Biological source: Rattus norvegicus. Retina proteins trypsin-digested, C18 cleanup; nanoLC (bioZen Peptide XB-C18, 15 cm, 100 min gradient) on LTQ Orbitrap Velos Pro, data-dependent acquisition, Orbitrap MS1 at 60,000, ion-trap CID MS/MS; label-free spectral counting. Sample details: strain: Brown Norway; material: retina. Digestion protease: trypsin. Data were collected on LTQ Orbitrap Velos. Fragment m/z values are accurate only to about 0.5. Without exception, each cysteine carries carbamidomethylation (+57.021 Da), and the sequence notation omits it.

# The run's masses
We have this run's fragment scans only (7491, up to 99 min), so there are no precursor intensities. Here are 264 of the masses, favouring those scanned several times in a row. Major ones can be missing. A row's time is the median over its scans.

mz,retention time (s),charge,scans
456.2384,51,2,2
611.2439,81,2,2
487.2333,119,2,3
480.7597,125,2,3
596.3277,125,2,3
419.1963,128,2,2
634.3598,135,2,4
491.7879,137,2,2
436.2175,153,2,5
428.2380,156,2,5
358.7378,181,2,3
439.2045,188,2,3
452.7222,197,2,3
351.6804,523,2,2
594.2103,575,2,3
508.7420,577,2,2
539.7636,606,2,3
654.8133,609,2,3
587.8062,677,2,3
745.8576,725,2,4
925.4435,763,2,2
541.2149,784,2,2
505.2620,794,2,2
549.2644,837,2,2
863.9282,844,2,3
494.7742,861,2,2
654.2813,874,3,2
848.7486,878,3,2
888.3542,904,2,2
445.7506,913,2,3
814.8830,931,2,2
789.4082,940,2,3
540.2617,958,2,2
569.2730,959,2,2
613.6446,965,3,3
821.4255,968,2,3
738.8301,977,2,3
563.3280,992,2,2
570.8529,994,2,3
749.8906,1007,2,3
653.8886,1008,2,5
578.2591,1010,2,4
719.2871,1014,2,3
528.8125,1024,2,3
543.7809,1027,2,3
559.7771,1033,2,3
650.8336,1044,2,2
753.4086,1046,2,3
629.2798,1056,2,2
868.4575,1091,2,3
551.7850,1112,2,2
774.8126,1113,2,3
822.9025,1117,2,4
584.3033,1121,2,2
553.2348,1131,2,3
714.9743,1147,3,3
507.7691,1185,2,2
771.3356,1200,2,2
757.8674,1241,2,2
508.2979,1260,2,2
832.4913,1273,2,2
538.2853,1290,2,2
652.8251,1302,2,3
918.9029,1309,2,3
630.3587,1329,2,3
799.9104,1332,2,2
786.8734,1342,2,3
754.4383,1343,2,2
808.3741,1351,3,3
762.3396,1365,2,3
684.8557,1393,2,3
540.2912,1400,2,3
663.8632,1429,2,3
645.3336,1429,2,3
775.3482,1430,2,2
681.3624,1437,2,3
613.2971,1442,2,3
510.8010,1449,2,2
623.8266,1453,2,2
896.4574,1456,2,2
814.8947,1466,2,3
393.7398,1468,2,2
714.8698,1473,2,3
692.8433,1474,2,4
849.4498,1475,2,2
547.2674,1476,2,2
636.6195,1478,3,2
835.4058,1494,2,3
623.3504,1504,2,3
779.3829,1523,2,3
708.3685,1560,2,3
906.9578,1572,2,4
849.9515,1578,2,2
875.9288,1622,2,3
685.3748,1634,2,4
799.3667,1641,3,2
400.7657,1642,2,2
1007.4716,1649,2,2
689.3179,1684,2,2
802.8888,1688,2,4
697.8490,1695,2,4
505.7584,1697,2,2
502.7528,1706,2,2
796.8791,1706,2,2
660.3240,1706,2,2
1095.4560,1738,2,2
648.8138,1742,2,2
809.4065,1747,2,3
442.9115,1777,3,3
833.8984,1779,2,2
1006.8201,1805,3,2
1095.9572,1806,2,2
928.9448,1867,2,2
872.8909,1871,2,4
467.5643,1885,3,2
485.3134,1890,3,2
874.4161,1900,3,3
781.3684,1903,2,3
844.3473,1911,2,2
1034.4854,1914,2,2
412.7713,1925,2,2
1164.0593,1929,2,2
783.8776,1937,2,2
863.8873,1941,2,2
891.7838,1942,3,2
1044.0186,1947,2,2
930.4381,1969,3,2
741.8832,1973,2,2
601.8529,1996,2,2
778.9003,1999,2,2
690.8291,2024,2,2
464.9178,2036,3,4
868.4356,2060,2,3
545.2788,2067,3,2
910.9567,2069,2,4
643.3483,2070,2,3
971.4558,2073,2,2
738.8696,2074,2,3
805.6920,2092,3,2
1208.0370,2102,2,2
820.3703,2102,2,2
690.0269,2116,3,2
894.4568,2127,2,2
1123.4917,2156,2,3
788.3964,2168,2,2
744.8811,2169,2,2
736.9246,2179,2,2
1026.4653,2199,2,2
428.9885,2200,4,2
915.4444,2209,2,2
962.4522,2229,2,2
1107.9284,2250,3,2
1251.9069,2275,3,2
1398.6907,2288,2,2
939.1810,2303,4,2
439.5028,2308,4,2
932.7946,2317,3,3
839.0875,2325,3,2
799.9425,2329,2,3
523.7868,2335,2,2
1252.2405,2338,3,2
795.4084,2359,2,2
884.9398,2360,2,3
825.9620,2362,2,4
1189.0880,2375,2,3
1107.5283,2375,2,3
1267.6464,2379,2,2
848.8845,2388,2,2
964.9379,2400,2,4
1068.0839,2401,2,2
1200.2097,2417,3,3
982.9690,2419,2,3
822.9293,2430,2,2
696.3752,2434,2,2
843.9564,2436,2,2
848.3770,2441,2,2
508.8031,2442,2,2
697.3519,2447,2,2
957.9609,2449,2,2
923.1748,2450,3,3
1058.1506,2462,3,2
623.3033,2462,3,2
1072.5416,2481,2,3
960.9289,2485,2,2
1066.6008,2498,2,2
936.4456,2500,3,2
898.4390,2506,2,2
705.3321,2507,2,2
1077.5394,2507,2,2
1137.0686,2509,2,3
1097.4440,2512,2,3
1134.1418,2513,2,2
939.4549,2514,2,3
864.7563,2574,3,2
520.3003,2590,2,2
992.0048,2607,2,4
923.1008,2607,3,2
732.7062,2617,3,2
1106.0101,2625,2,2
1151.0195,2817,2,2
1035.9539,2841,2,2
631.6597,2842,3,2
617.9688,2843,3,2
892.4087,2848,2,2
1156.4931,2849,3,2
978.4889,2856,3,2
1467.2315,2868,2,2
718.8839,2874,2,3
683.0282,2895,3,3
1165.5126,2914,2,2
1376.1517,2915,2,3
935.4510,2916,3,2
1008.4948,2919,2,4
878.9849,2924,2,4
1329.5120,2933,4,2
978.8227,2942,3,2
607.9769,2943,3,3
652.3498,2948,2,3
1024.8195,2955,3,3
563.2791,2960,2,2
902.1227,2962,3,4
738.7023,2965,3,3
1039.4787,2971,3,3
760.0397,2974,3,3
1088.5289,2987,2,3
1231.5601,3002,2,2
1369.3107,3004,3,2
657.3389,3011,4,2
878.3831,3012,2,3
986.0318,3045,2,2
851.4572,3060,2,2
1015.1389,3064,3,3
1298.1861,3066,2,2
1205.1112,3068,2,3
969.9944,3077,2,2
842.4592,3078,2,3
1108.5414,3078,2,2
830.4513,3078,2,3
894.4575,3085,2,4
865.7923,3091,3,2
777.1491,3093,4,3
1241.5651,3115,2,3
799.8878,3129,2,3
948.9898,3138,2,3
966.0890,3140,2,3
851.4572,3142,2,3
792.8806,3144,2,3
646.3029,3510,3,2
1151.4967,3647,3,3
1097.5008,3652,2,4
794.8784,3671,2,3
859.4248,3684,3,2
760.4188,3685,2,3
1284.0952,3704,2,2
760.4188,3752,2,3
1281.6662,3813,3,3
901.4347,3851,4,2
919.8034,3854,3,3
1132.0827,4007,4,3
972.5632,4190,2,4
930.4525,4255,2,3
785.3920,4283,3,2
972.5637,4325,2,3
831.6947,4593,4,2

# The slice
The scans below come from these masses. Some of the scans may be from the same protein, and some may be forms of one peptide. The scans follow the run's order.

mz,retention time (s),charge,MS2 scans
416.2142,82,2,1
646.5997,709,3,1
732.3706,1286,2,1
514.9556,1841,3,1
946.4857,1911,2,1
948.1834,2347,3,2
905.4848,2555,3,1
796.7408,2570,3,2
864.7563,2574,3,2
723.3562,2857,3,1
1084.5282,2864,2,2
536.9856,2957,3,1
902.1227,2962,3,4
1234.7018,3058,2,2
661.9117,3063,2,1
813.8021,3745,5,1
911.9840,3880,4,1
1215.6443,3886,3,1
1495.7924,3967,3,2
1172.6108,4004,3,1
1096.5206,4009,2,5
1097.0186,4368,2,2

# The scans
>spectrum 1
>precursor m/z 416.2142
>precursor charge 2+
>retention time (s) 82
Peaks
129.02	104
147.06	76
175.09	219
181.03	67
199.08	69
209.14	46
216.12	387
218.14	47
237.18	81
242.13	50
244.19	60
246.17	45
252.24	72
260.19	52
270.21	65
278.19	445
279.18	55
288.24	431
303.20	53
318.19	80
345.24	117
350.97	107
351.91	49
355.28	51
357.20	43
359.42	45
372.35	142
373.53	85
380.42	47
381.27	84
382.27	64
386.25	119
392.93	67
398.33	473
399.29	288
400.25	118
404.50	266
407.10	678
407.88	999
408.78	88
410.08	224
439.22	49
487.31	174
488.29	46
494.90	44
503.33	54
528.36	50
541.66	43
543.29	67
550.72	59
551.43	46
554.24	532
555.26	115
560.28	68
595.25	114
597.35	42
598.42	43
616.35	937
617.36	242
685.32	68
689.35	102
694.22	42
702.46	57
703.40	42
Leading candidate: SQETPAAK
Conf.: probable
Next best: KSQDEPK - unlikely
Identified fragments (top candidate): 147.06 = y1, 199.08 = b2-NH3, 216.12 = b2, 218.14 = y2, 244.19 = y5++, 345.24 = b3, 386.25 = y4, 407.10 = precursor-H2O++, 487.31 = y5, 488.29 = y5 isotope, 543.29 = b5, 597.35 = b6-NH3, 598.42 = y6-H2O, 616.35 = y6, 617.36 = y6 isotope, 685.32 = b7

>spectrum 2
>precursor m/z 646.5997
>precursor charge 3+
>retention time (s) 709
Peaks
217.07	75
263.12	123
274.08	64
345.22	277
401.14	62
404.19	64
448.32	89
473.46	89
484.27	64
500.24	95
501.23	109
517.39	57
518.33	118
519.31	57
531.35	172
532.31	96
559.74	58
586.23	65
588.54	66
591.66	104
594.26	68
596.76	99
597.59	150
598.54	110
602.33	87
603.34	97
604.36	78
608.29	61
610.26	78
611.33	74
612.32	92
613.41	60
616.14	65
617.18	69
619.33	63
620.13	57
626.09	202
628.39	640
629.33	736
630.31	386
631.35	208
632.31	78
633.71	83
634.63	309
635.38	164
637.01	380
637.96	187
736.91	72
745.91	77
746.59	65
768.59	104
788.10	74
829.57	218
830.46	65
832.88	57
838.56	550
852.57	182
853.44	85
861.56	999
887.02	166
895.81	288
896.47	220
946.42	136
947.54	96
Leading candidate: DTGENTEGKKDEDAGQDE
Conf.: confident
Next best: nothing close
Identified fragments: 217.07 = b2, 263.12 = y2, 274.08 = b3, 448.32 = y4, 500.24 = b5-NH3, 501.23 = y5-H2O, 588.54 = b11++, 596.76 = y11++, 616.14 = y6-H2O, 617.18 = y6-NH3, 745.91 = b14++, 768.59 = y14++, 829.57 = b16-H2O++, 832.88 = y15++, 838.56 = b16++, 852.57 = y16-H2O++, 861.56 = y16++, 887.02 = b17-H2O++, 895.81 = b17++

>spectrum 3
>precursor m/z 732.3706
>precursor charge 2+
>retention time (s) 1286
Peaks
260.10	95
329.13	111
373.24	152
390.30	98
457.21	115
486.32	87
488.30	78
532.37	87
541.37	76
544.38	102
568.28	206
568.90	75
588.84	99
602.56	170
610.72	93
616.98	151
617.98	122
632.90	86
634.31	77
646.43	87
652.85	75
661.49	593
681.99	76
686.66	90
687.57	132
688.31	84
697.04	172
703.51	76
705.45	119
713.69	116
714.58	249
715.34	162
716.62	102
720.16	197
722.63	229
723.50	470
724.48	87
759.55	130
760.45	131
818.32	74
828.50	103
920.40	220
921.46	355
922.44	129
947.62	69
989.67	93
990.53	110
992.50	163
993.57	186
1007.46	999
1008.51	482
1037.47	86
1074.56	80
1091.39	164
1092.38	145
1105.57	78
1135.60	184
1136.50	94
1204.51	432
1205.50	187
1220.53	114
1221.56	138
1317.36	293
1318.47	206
Leading candidate: AAGEKSCNCLLLK
Conf.: confident
Next best: nothing close
Identified fragments: 260.10 = y2, 329.13 = b4, 373.24 = y3, 457.21 = b5, 486.32 = y4, 544.38 = b6, 568.28 = y9++, 632.90 = y10++, 646.43 = y5, 661.49 = y11++, 697.04 = y12++, 723.50 = precursor-H2O++, 760.45 = y6, 818.32 = b8, 920.40 = y7, 1007.46 = y8, 1008.51 = y8 isotope, 1091.39 = b10, 1135.60 = y9, 1136.50 = y9 isotope, 1204.51 = b11, 1205.50 = b11 isotope

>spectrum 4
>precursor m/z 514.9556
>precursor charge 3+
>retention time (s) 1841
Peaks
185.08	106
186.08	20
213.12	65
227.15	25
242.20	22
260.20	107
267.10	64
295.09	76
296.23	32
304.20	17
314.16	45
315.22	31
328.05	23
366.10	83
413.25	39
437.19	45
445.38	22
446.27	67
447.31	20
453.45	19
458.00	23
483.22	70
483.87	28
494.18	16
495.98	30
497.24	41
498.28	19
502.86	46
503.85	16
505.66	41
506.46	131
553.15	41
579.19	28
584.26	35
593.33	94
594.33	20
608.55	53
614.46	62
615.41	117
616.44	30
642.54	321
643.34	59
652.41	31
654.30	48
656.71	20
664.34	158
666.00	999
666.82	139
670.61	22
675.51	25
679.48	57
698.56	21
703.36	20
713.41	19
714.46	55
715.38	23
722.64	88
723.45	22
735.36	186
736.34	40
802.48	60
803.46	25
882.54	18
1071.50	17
Leading candidate: GKKVYVTLTCAFR
Conf.: probable
Next best: nothing close
Identified fragments: 314.16 = b3, 413.25 = b4, 445.38 = b8++, 553.15 = y4, 615.41 = y10++, 654.30 = y5, 675.51 = b6, 679.48 = y11++

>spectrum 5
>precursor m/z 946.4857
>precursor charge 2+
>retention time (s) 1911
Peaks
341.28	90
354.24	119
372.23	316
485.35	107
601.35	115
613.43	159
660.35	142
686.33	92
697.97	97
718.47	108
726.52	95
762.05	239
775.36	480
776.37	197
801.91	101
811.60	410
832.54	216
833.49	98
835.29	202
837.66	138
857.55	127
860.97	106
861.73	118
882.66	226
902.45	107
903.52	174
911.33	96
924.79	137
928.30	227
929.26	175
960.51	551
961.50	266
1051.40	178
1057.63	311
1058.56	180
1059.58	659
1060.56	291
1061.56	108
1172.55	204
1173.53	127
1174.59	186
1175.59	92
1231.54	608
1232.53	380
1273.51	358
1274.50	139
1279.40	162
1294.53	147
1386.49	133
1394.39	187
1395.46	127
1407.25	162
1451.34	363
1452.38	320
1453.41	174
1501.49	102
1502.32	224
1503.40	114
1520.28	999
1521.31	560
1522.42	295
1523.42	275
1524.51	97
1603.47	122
Leading candidate: AFATDITDAEEDKIPKK
Conf.: confident
Next best: nothing close
Identified fragments: 354.24 = y3-H2O, 372.23 = y3, 485.35 = y4, 601.35 = b6-H2O, 613.43 = y5, 801.91 = y14++, 835.29 = b8, 837.66 = y15++, 857.55 = y7, 1057.63 = y9, 1058.56 = y9 isotope, 1172.55 = y10, 1173.53 = y10 isotope, 1273.51 = y11, 1274.50 = y11 isotope, 1279.40 = b12, 1386.49 = y12, 1501.49 = y13

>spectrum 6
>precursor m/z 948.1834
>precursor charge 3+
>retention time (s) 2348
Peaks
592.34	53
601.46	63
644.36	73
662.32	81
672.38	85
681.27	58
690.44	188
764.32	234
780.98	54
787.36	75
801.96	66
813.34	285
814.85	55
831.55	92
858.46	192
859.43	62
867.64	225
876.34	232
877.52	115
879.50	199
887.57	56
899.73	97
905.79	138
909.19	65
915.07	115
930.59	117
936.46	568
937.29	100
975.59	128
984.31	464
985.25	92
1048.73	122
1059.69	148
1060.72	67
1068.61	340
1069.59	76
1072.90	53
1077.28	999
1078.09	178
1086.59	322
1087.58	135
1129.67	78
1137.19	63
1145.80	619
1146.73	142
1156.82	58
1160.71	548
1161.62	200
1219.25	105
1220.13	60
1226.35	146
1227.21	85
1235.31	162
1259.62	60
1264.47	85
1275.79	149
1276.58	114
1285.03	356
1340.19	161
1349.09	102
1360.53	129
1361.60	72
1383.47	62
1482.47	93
Leading candidate: EIYFHGEPIPVTVTVTNNTEKVVKK
Conf.: confident
Next best: nothing close
Identified fragments: 592.34 = b10++, 601.46 = y5, 672.38 = b5-H2O, 690.44 = b5, 764.32 = y21+++, 780.98 = y14++, 813.34 = y22+++, 831.55 = y7, 858.46 = b7-H2O, 859.43 = b7-H2O isotope, 867.64 = y23+++, 876.34 = b7, 877.52 = b7 isotope, 879.50 = y16++, 984.31 = y18++, 1059.69 = y9, 1060.72 = y9 isotope, 1068.61 = b9-H2O, 1069.59 = b9-H2O isotope, 1077.28 = y20++, 1086.59 = b9, 1087.58 = b9 isotope, 1145.80 = y21++, 1160.71 = y10, 1161.62 = y10 isotope, 1219.25 = y22++, 1226.35 = b22-H2O++, 1235.31 = b22++, 1275.79 = b23-H2O++, 1285.03 = b23++, 1349.09 = b24++ or y24-NH3++

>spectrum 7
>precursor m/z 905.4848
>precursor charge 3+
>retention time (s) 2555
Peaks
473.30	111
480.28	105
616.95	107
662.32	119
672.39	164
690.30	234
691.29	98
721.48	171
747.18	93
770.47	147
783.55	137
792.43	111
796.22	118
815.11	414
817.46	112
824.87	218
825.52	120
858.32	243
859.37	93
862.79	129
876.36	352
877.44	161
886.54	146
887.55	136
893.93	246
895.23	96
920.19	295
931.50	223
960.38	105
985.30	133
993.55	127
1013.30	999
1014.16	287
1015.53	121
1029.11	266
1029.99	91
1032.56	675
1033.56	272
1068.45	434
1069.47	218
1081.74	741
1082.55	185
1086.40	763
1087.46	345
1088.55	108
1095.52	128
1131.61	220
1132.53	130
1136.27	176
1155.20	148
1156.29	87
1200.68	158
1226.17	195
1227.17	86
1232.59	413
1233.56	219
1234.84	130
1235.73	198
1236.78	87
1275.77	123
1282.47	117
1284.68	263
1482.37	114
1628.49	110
Relative to scan 6, this peptide measures about 128.10 Da lighter. The peaks in common include that scan's b5, b7 and b9. Shifted by that mass, divided by the ion's charge: scan 6's y5 to 473.30 (y4 here), y9 to 931.50 (y8 here), y10 to 1032.56 (y9 here), y16++ to 815.11 (y15++ here), y18++ to 920.19 (y17++ here).
Leading candidate: EIYFHGEPIPVTVTVTNNTEKVVK
Conf.: confident
Next best: nothing close
Identified fragments: 473.30 = y4, 616.95 = y11++, 662.32 = a5, 672.39 = b5-H2O, 690.30 = b5, 691.29 = b5 isotope, 747.18 = b6, 783.55 = b14-H2O++, 792.43 = b14++, 815.11 = y15++, 817.46 = y7, 858.32 = b7-H2O, 859.37 = b7-H2O isotope, 876.36 = b7, 877.44 = b7 isotope, 920.19 = y17++, 931.50 = y8, 1013.30 = y19++, 1015.53 = y9-NH3, 1032.56 = y9, 1033.56 = y9 isotope, 1068.45 = b9-H2O, 1069.47 = b9-H2O isotope, 1081.74 = y20++, 1086.40 = b9, 1087.46 = b9 isotope, 1131.61 = y10, 1132.53 = y10 isotope, 1155.20 = y21++, 1226.17 = b22-H2O++, 1232.59 = y11, 1233.56 = y11 isotope, 1275.77 = b23-H2O++

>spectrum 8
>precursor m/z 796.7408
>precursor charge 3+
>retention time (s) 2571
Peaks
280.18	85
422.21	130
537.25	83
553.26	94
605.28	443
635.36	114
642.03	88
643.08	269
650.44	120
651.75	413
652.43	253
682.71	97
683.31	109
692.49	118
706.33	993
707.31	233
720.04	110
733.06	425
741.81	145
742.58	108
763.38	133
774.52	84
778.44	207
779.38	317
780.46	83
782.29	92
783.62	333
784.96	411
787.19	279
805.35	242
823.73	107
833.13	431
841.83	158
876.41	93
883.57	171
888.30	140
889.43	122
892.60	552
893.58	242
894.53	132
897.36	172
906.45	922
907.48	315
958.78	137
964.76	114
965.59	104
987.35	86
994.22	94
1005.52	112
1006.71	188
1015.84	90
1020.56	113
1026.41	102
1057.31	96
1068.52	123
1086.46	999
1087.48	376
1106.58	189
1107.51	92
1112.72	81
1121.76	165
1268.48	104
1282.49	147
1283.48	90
Relative to scan 7, the neutral mass is about 326.23 Da lighter. Shared peaks include that scan's b7 and b9. Shifted by that mass, divided by the ion's charge: scan 7's y8 to 605.28 (y5 here), y9 to 706.33 (y6 here), y10 to 805.35 (y7 here), y11 to 906.45 (y8 here), y15++ to 651.75 (y12++ here).
Leading candidate: EIYFHGEPIPVTVTVTNNTEK
Conf.: confident
Next best: nothing close
Identified fragments: 553.26 = b4, 605.28 = y5, 642.03 = b11++, 651.75 = y12++, 683.31 = b12-H2O++, 692.49 = b12++, 706.33 = y6, 707.31 = y6 isotope, 733.06 = b13-H2O++, 741.81 = b13++, 783.62 = b14-H2O++, 805.35 = y7, 833.13 = b15-H2O++, 876.41 = b7, 883.57 = b16-H2O++, 892.60 = b16++, 906.45 = y8, 907.48 = y8 isotope, 1005.52 = y9, 1006.71 = b18++, 1057.31 = b19++, 1068.52 = b9-H2O, 1086.46 = b9, 1087.48 = b9 isotope, 1106.58 = y10, 1107.51 = y10 isotope, 1112.72 = b20-H2O++

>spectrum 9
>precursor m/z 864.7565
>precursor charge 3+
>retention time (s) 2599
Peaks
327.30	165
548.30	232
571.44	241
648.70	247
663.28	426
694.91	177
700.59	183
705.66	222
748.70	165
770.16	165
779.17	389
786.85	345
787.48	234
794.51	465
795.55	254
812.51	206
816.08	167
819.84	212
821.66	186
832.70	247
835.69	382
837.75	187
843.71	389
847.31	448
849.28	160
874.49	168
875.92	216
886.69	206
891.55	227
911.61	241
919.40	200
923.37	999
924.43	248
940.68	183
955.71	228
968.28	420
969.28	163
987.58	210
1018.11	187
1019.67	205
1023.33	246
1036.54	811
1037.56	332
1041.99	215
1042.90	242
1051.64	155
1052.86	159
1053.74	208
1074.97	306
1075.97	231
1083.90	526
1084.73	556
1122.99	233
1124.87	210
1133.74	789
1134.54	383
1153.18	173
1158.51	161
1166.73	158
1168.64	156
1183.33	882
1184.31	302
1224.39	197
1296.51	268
Leading candidate: LNVVEQEKIDQLM(+15.99)IEMDGTENK
Conf.: confident
Next best: nothing close
Identified fragments: 327.30 = b3, 548.30 = y5, 648.70 = y11++ or b11++, 663.28 = y6, 705.66 = b12++, 770.16 = b13-H2O++ or y13++, 779.17 = b13++, 794.51 = y7, 795.55 = y7 isotope, 812.51 = b7, 835.69 = b14++, 923.37 = y8, 924.43 = y8 isotope, 940.68 = b8, 955.71 = y16++, 1019.67 = y17++, 1023.33 = b17++, 1036.54 = y9, 1037.56 = y9 isotope, 1051.64 = b18++, 1053.74 = b9, 1083.90 = y18++, 1133.74 = y19++, 1166.73 = b20++, 1168.64 = b10, 1183.33 = y20++ or y10, 1296.51 = y11

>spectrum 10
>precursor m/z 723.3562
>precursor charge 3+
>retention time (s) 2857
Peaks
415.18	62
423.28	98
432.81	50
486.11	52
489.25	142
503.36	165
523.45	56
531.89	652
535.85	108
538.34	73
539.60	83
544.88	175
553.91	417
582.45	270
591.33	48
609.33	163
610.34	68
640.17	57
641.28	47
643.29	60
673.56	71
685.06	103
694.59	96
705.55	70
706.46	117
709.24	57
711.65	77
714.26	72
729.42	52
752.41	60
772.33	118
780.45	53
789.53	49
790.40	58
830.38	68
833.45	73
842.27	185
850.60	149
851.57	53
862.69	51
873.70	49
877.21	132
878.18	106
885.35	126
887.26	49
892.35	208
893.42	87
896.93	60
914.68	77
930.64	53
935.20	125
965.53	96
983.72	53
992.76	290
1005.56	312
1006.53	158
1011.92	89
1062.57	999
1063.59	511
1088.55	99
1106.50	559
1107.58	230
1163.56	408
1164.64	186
Leading candidate: SPDDASRYITPDQLADLYK
Conf.: confident
Next best: nothing close
Identified fragments: 415.18 = b4, 423.28 = y3, 486.11 = b5, 503.36 = b9++, 531.89 = y9++, 538.34 = y4, 544.88 = b10-H2O++, 553.91 = b10++, 582.45 = y10++, 591.33 = y5-H2O, 609.33 = y5, 610.34 = y5 isotope, 694.59 = y18+++, 729.42 = b7, 780.45 = b14++, 842.27 = y14++, 850.60 = y7, 851.57 = y7 isotope, 892.35 = b8, 893.42 = b8 isotope, 935.20 = y16++, 965.53 = y8, 992.76 = y17++, 1005.56 = b9, 1006.53 = b9 isotope, 1011.92 = b18++, 1062.57 = y9, 1063.59 = y9 isotope, 1088.55 = b10-H2O, 1106.50 = b10, 1107.58 = b10 isotope, 1163.56 = y10, 1164.64 = y10 isotope

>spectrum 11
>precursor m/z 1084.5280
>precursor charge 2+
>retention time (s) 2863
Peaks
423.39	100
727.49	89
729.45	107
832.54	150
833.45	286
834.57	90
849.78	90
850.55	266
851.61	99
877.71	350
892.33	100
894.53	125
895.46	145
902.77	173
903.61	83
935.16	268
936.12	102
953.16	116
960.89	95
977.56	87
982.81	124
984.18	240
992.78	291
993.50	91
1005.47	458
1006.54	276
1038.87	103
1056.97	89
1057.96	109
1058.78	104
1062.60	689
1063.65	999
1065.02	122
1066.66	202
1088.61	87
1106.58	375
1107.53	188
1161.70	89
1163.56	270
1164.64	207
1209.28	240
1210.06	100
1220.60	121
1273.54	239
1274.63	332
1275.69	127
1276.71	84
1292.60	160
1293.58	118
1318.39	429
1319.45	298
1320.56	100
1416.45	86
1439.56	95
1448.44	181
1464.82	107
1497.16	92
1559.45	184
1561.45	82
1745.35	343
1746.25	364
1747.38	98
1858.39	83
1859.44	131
Same neutral mass as scan 10, at another charge and at about the same time. Recurring here: that scan's b9, b10, y3, y7, y9, y10, y16++ and y17++.
Leading candidate: SPDDASRYITPDQLADLYK
Conf.: confident
Next best: nothing close
Identified fragments: 423.39 = y3, 729.45 = b7, 832.54 = y7-H2O, 850.55 = y7, 851.61 = y7 isotope, 877.71 = y15++, 892.33 = b8, 935.16 = y16++, 992.78 = y17++, 1005.47 = b9, 1006.54 = b9 isotope, 1062.60 = y9, 1088.61 = b10-H2O, 1106.58 = b10, 1107.53 = b10 isotope, 1163.56 = y10, 1164.64 = y10 isotope, 1318.39 = b12, 1319.45 = b12 isotope, 1439.56 = y12

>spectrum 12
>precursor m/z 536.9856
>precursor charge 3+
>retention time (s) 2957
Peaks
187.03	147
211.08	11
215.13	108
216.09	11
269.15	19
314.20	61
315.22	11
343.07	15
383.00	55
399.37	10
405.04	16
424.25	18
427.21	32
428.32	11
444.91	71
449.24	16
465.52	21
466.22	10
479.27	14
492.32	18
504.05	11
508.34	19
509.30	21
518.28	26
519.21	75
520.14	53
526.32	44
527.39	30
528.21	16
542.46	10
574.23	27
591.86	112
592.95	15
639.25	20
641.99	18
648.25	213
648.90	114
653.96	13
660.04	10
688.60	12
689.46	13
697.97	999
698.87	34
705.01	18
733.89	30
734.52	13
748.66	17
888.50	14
Leading candidate: TLVLVPLLAN(+0.98)NRER
Conf.: unlikely
Next best: TLVLVPLLANN(+0.98)RER - unlikely
Identified fragments (top candidate): 187.03 = a2, 215.13 = b2, 314.20 = b3, 427.21 = b4, 428.32 = b4 isotope, 518.28 = b10++, 526.32 = b5, 574.23 = y4, 591.86 = y10++, 639.25 = y11-H2O++, 648.25 = y11++, 697.97 = y12++

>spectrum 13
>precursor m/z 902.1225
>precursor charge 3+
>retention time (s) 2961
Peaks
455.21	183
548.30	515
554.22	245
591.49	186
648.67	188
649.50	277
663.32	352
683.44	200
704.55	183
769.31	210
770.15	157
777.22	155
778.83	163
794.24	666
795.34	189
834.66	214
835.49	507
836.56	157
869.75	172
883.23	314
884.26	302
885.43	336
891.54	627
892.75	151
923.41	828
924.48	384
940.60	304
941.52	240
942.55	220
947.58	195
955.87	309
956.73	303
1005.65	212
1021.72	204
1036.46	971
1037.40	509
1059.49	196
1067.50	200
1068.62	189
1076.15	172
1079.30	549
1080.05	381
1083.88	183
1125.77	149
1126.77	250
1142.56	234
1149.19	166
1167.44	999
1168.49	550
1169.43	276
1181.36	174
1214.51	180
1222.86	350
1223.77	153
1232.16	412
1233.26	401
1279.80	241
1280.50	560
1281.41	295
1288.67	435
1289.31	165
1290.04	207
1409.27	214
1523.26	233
Compared with scan 9, the neutral mass is about 112.10 Da heavier. The peaks in common include that scan's y5, y6, y7, y8 and y9. Moved by the same mass, divided by the ion's charge: that scan's b14++ to 891.54 (b15++ here), b17++ to 1079.30 (b18++ here), b20++ to 1222.86 (b21++ here), y17++ to 1076.15 (y18++ here).
Leading candidate: KLNVVEQEKIDQLMIEMDGTENK
Conf.: confident
Next best: nothing close
Identified fragments: 455.21 = b4, 548.30 = y5, 591.49 = b10++, 663.32 = y6, 683.44 = b6, 769.31 = b13++, 794.24 = y7, 795.34 = y7 isotope, 883.23 = y15++, 891.54 = b15++, 923.41 = y8, 924.48 = y8 isotope, 940.60 = b8, 955.87 = b16++, 1021.72 = b17++, 1036.46 = y9, 1037.40 = y9 isotope, 1076.15 = y18++, 1079.30 = b18++, 1125.77 = y19++, 1149.19 = b20-H2O++, 1167.44 = y10, 1168.49 = y10 isotope, 1222.86 = b21++, 1232.16 = y21++, 1279.80 = b22++ or y22-H2O++, 1280.50 = y11, 1281.41 = y11 isotope, 1288.67 = y22++

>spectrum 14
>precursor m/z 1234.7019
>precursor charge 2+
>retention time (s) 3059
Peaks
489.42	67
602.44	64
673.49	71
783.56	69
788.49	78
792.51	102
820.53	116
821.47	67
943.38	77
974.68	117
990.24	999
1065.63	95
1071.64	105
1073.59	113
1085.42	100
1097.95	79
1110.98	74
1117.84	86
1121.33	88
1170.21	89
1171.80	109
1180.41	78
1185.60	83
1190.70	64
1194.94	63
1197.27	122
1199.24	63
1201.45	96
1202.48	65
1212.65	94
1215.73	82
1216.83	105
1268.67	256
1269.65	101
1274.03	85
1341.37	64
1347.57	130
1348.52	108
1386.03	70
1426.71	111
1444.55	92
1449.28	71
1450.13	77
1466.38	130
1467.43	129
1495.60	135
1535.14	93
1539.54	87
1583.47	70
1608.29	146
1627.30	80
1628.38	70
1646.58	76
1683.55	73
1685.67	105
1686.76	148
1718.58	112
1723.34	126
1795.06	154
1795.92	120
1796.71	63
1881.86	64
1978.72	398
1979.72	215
Leading candidate: VQVYPPVGAMSAPTQLQLSLLKK
Conf.: probable
Next best: nothing close
Identified fragments: 783.56 = b7, 990.24 = y19++, 1071.64 = y20++, 1121.33 = y21++, 1171.80 = y10, 1268.67 = y11, 1269.65 = y11 isotope, 1426.71 = y13, 1685.67 = y16, 1881.86 = y18, 1978.72 = y19, 1979.72 = y19 isotope

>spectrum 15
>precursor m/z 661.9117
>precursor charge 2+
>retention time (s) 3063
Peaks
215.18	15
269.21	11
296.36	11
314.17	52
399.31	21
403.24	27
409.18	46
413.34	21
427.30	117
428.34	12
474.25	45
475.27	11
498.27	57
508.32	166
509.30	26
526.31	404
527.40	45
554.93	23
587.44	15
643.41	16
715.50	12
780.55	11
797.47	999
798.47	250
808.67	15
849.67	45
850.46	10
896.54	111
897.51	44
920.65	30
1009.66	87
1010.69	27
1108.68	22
Leading candidate: TLVLVPLLANNR
Conf.: confident
Next best: nothing close
Identified fragments: 215.18 = b2, 314.17 = b3, 403.24 = y3, 409.18 = b4-H2O, 427.30 = b4, 428.34 = b4 isotope, 474.25 = y4, 475.27 = y4 isotope, 498.27 = a5, 508.32 = b5-H2O, 526.31 = b5, 527.40 = b5 isotope, 554.93 = y10++, 797.47 = y7, 798.47 = y7 isotope, 849.67 = b8, 896.54 = y8, 897.51 = y8 isotope, 920.65 = b9, 1009.66 = y9, 1010.69 = y9 isotope, 1108.68 = y10

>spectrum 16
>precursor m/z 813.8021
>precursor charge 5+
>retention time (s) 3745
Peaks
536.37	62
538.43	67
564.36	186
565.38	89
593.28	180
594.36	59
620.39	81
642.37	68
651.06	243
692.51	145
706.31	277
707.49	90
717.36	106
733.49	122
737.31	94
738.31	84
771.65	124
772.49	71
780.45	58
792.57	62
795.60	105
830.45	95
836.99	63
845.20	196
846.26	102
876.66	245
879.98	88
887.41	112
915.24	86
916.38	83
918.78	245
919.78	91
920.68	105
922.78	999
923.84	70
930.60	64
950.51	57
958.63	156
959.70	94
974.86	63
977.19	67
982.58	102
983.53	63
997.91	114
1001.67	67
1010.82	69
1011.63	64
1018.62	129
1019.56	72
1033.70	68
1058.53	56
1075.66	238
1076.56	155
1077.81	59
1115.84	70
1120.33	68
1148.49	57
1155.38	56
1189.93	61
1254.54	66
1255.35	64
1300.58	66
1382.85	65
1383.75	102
Leading candidate: KVQHAPPEMGPQPCAEASWQFFMSDKPLHLSVSLSK
Conf.: probable
Next best: nothing close
Identified fragments: 536.37 = a5, 538.43 = b10++, 564.36 = b5, 565.38 = b5 isotope, 620.39 = y6, 651.06 = b12++, 733.49 = y7, 771.65 = y14++, 845.20 = y15++, 887.41 = b8, 918.78 = y16++, 922.78 = y24+++, 958.63 = b18++, 982.58 = y17++, 997.91 = y26+++, 1018.62 = b9, 1019.56 = b9 isotope, 1058.53 = b10-NH3, 1075.66 = b10 or y18++, 1115.84 = b20++, 1300.58 = b12

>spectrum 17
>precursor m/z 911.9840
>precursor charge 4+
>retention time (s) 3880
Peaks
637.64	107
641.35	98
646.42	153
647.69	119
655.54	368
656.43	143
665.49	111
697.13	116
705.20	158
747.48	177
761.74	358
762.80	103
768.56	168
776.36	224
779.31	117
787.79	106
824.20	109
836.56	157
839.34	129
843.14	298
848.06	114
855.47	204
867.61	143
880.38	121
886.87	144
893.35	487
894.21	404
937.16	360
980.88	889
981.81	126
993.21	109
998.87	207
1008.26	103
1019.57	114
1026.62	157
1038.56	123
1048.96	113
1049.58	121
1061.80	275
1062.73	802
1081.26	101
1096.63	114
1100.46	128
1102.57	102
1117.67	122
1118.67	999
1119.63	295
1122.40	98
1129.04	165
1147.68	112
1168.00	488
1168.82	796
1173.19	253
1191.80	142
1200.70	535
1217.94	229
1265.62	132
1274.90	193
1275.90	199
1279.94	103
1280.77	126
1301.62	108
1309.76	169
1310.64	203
Leading candidate: KIKVSVEQIANVVLYSSDYYVKPVASEETQEK as its M+1 isotope
Conf.: probable
Next best: nothing close
Identified fragments: 655.54 = b6 or b12++, 705.20 = b13++, 761.74 = b14++, 843.14 = b15++ or b22+++, 893.35 = y15++, 937.16 = y16++, 980.88 = y17++, 1096.63 = b10, 1117.67 = y10, 1118.67 = y19++, 1168.00 = y20++, 1217.94 = y21++, 1274.90 = y22++, 1309.76 = b12

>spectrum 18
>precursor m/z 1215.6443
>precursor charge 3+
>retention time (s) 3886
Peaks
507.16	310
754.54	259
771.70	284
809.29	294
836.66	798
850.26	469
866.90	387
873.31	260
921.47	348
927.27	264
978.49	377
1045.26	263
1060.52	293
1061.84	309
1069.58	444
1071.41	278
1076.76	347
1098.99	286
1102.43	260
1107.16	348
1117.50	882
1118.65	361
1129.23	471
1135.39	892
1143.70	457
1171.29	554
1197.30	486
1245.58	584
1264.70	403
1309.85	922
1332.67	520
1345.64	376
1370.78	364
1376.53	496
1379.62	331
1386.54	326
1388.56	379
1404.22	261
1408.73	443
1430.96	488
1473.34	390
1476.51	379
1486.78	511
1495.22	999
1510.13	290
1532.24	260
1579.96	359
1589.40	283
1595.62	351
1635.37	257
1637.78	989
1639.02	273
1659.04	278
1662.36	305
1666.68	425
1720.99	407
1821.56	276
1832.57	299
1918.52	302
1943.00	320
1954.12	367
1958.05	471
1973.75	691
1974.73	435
Leading candidate: KIKVSVEQIANVVLYSSDYYVKPVASEETQEK as its M+1 isotope
Conf.: probable
Next best: nothing close
Identified fragments: 754.54 = y13++, 850.26 = y7, 921.47 = y8, 1060.52 = b19-NH3++ or b19-H2O++, 1061.84 = y18++, 1069.58 = b19++, 1117.50 = y10, 1245.58 = y11, 1309.85 = b12 or y23++, 1408.73 = b13, 1430.96 = y25++, 1495.22 = y26++, 1637.78 = y29++

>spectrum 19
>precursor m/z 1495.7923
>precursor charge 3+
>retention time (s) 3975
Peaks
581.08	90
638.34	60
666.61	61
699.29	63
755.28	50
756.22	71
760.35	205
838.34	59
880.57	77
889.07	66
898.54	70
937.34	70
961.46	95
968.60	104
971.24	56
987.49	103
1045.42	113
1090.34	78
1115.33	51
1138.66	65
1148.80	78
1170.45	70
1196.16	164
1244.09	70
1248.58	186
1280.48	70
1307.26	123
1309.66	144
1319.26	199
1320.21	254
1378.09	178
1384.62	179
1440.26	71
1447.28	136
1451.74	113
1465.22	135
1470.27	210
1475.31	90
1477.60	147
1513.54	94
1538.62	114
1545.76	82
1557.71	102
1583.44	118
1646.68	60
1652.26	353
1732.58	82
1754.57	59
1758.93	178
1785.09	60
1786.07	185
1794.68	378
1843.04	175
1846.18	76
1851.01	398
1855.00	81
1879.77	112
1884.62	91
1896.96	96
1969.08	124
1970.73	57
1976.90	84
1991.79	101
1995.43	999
Leading candidate: IKVSVEQIANVVLYSSDYYVKPVASEETQEKVQPNSTLTK as its M+1 isotope
Conf.: probable
Next best: nothing close
Identified fragments: 638.34 = b6-H2O, 760.35 = y7, 968.60 = b9, 987.49 = y9, 1248.58 = b22++, 1320.21 = y23++ or y35+++, 1378.09 = y24++, 1465.22 = y26++, 1652.26 = y29++, 1758.93 = y31++, 1794.68 = y32++, 1846.18 = b17, 1851.01 = y33++

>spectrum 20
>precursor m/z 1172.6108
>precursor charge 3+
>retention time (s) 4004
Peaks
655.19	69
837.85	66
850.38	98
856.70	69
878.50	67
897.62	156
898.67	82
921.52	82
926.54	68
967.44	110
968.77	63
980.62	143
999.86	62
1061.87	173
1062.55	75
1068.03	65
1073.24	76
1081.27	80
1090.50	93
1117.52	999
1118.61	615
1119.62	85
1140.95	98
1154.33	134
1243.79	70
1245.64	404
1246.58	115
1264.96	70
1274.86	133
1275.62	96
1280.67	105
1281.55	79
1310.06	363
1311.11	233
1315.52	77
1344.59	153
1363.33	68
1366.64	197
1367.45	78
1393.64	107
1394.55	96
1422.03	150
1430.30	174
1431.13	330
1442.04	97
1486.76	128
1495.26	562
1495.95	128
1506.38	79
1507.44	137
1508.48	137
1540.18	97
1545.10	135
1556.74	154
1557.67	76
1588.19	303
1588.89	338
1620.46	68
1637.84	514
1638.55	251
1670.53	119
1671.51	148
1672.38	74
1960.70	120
Leading candidate: IKVSVEQIANVVLYSSDYYVKPVASEETQEK
Conf.: confident
Next best: nothing close
Identified fragments: 850.38 = y7, 897.62 = b8, 898.67 = b8 isotope, 921.52 = y8, 968.77 = b9, 980.62 = y17++, 1061.87 = y18++, 1117.52 = y10, 1245.64 = y11, 1246.58 = y11 isotope, 1274.86 = y22++, 1280.67 = b12, 1281.55 = b12 isotope, 1310.06 = y23++, 1344.59 = y12, 1366.64 = y24++, 1393.64 = b13, 1394.55 = b13 isotope, 1431.13 = y25++, 1442.04 = b26++, 1495.26 = y26++, 1506.38 = b27++, 1545.10 = y27++, 1556.74 = b14 or b28++, 1588.19 = y28++, 1637.84 = y29++, 1670.53 = y14, 1671.51 = y14 isotope

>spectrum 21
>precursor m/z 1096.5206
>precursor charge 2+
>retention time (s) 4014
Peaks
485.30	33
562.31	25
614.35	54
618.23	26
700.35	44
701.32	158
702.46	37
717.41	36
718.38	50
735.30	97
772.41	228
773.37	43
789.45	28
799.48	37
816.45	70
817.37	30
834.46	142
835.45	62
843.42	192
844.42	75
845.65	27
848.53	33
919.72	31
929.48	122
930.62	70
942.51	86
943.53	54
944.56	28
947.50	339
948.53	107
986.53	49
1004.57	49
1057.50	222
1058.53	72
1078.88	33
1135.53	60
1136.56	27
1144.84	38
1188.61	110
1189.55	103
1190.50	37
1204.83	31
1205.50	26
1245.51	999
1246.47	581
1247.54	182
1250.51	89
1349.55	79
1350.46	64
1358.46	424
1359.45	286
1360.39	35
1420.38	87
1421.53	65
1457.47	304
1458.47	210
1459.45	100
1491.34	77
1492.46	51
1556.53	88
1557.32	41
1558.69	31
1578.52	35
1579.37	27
Leading candidate: AGYTDQVVIGMDVAASEFYR
Conf.: confident
Next best: nothing close
Identified fragments: 485.30 = y3, 614.35 = y4, 618.23 = b6-H2O, 701.32 = y5, 702.46 = y5 isotope, 717.41 = b7-H2O, 718.38 = b7-NH3, 735.30 = b7, 772.41 = y6, 773.37 = y6 isotope, 816.45 = b8-H2O, 834.46 = b8, 835.45 = b8 isotope, 843.42 = y7, 844.42 = y7 isotope, 929.48 = b9-H2O, 942.51 = y8, 943.53 = y8 isotope, 947.50 = b9, 948.53 = b9 isotope, 986.53 = b10-H2O, 1004.57 = b10, 1057.50 = y9, 1058.53 = y9 isotope, 1135.53 = b11, 1136.56 = b11 isotope, 1188.61 = y10, 1189.55 = y10 isotope, 1245.51 = y11, 1246.47 = y11 isotope, 1250.51 = b12, 1349.55 = b13, 1350.46 = b13 isotope, 1358.46 = y12, 1359.45 = y12 isotope, 1457.47 = y13, 1458.47 = y13 isotope, 1556.53 = y14

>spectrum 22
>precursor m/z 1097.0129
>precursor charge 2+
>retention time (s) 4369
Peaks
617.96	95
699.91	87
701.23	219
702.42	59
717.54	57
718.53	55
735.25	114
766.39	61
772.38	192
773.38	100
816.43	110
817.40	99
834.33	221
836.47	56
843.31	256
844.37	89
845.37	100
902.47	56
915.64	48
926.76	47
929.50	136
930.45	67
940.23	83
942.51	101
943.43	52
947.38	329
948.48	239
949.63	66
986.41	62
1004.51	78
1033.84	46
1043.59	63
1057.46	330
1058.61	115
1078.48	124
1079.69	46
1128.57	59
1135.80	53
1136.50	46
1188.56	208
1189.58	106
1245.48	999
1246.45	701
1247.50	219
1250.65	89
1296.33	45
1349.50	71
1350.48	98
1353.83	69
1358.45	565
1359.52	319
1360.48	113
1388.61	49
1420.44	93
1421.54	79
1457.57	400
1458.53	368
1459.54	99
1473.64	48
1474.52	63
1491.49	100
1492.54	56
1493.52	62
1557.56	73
Leading candidate: AGYTDQVVIGMDVAASEFYR as its M+1 isotope
Conf.: likely
Next best: nothing close
Identified fragments: 701.23 = y5, 702.42 = y5 isotope, 735.25 = b7, 772.38 = y6, 773.38 = y6 isotope, 816.43 = b8-H2O, 834.33 = b8, 843.31 = y7, 844.37 = y7 isotope, 929.50 = b9-H2O, 942.51 = y8, 943.43 = y8 isotope, 947.38 = b9, 948.48 = b9 isotope, 986.41 = b10-H2O, 1004.51 = b10, 1057.46 = y9, 1058.61 = y9 isotope, 1188.56 = y10, 1189.58 = y10 isotope, 1245.48 = y11, 1246.45 = y11 isotope, 1349.50 = b13, 1358.45 = y12, 1359.52 = y12 isotope, 1457.57 = y13, 1458.53 = y13 isotope, 1473.64 = b15-H2O, 1474.52 = b15-NH3

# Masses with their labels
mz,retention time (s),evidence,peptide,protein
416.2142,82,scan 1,SQETPAAK,-
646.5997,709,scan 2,DTGENTEGKKDEDAGQDE,Sag
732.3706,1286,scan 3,AAGEKSCNCLLLK,Eno1
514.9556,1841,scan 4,GKKVYVTLTCAFR,Sag
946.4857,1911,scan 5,AFATDITDAEEDKIPKK,Sag
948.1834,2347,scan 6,EIYFHGEPIPVTVTVTNNTEKVVKK,Sag
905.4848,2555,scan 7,EIYFHGEPIPVTVTVTNNTEKVVK,Sag
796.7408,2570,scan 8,EIYFHGEPIPVTVTVTNNTEK,Sag
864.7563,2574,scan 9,LNVVEQEKIDQLM(+15.99)IEMDGTENK,Eno1
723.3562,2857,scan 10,SPDDASRYITPDQLADLYK,Eno1
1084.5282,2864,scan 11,SPDDASRYITPDQLADLYK,Eno1
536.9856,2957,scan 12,TLVLVPLLAN(+0.98)NRER (only a guess),"Sag, if the peptide is right"
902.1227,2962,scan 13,KLNVVEQEKIDQLMIEMDGTENK,Eno1
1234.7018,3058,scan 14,VQVYPPVGAMSAPTQLQLSLLKK,Sag
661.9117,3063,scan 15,TLVLVPLLANNR,Sag
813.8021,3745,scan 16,KVQHAPPEMGPQPCAEASWQFFMSDKPLHLSVSLSK,Sag
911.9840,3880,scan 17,KIKVSVEQIANVVLYSSDYYVKPVASEETQEK as its M+1 isotope,Sag
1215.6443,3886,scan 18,KIKVSVEQIANVVLYSSDYYVKPVASEETQEK as its M+1 isotope,Sag
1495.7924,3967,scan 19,IKVSVEQIANVVLYSSDYYVKPVASEETQEKVQPNSTLTK as its M+1 isotope,Sag
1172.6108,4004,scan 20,IKVSVEQIANVVLYSSDYYVKPVASEETQEK,Sag
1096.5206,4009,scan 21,AGYTDQVVIGMDVAASEFYR,Eno1
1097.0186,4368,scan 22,AGYTDQVVIGMDVAASEFYR as its M+1 isotope (uncertain),"Eno1, if the peptide is right"

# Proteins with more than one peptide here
- Scans 2, 4, 5, 6, 7, 8, 14, 15, 16, 17, 18, 19 and 20: 12 peptides of S-arrestin (Sag, P15887). These scans cover residues 55-67, 89-111, 152-168, 177-289 and 386-403 of its 403 residues. Scan 12 may belong here too.
- Scans 3, 9, 10, 11, 13 and 21: 5 peptides of Alpha-enolase (Eno1, P04764). These scans cover residues 81-103, 234-253, 263-281 and 331-343 of its 434 residues. Scan 22 may belong here too.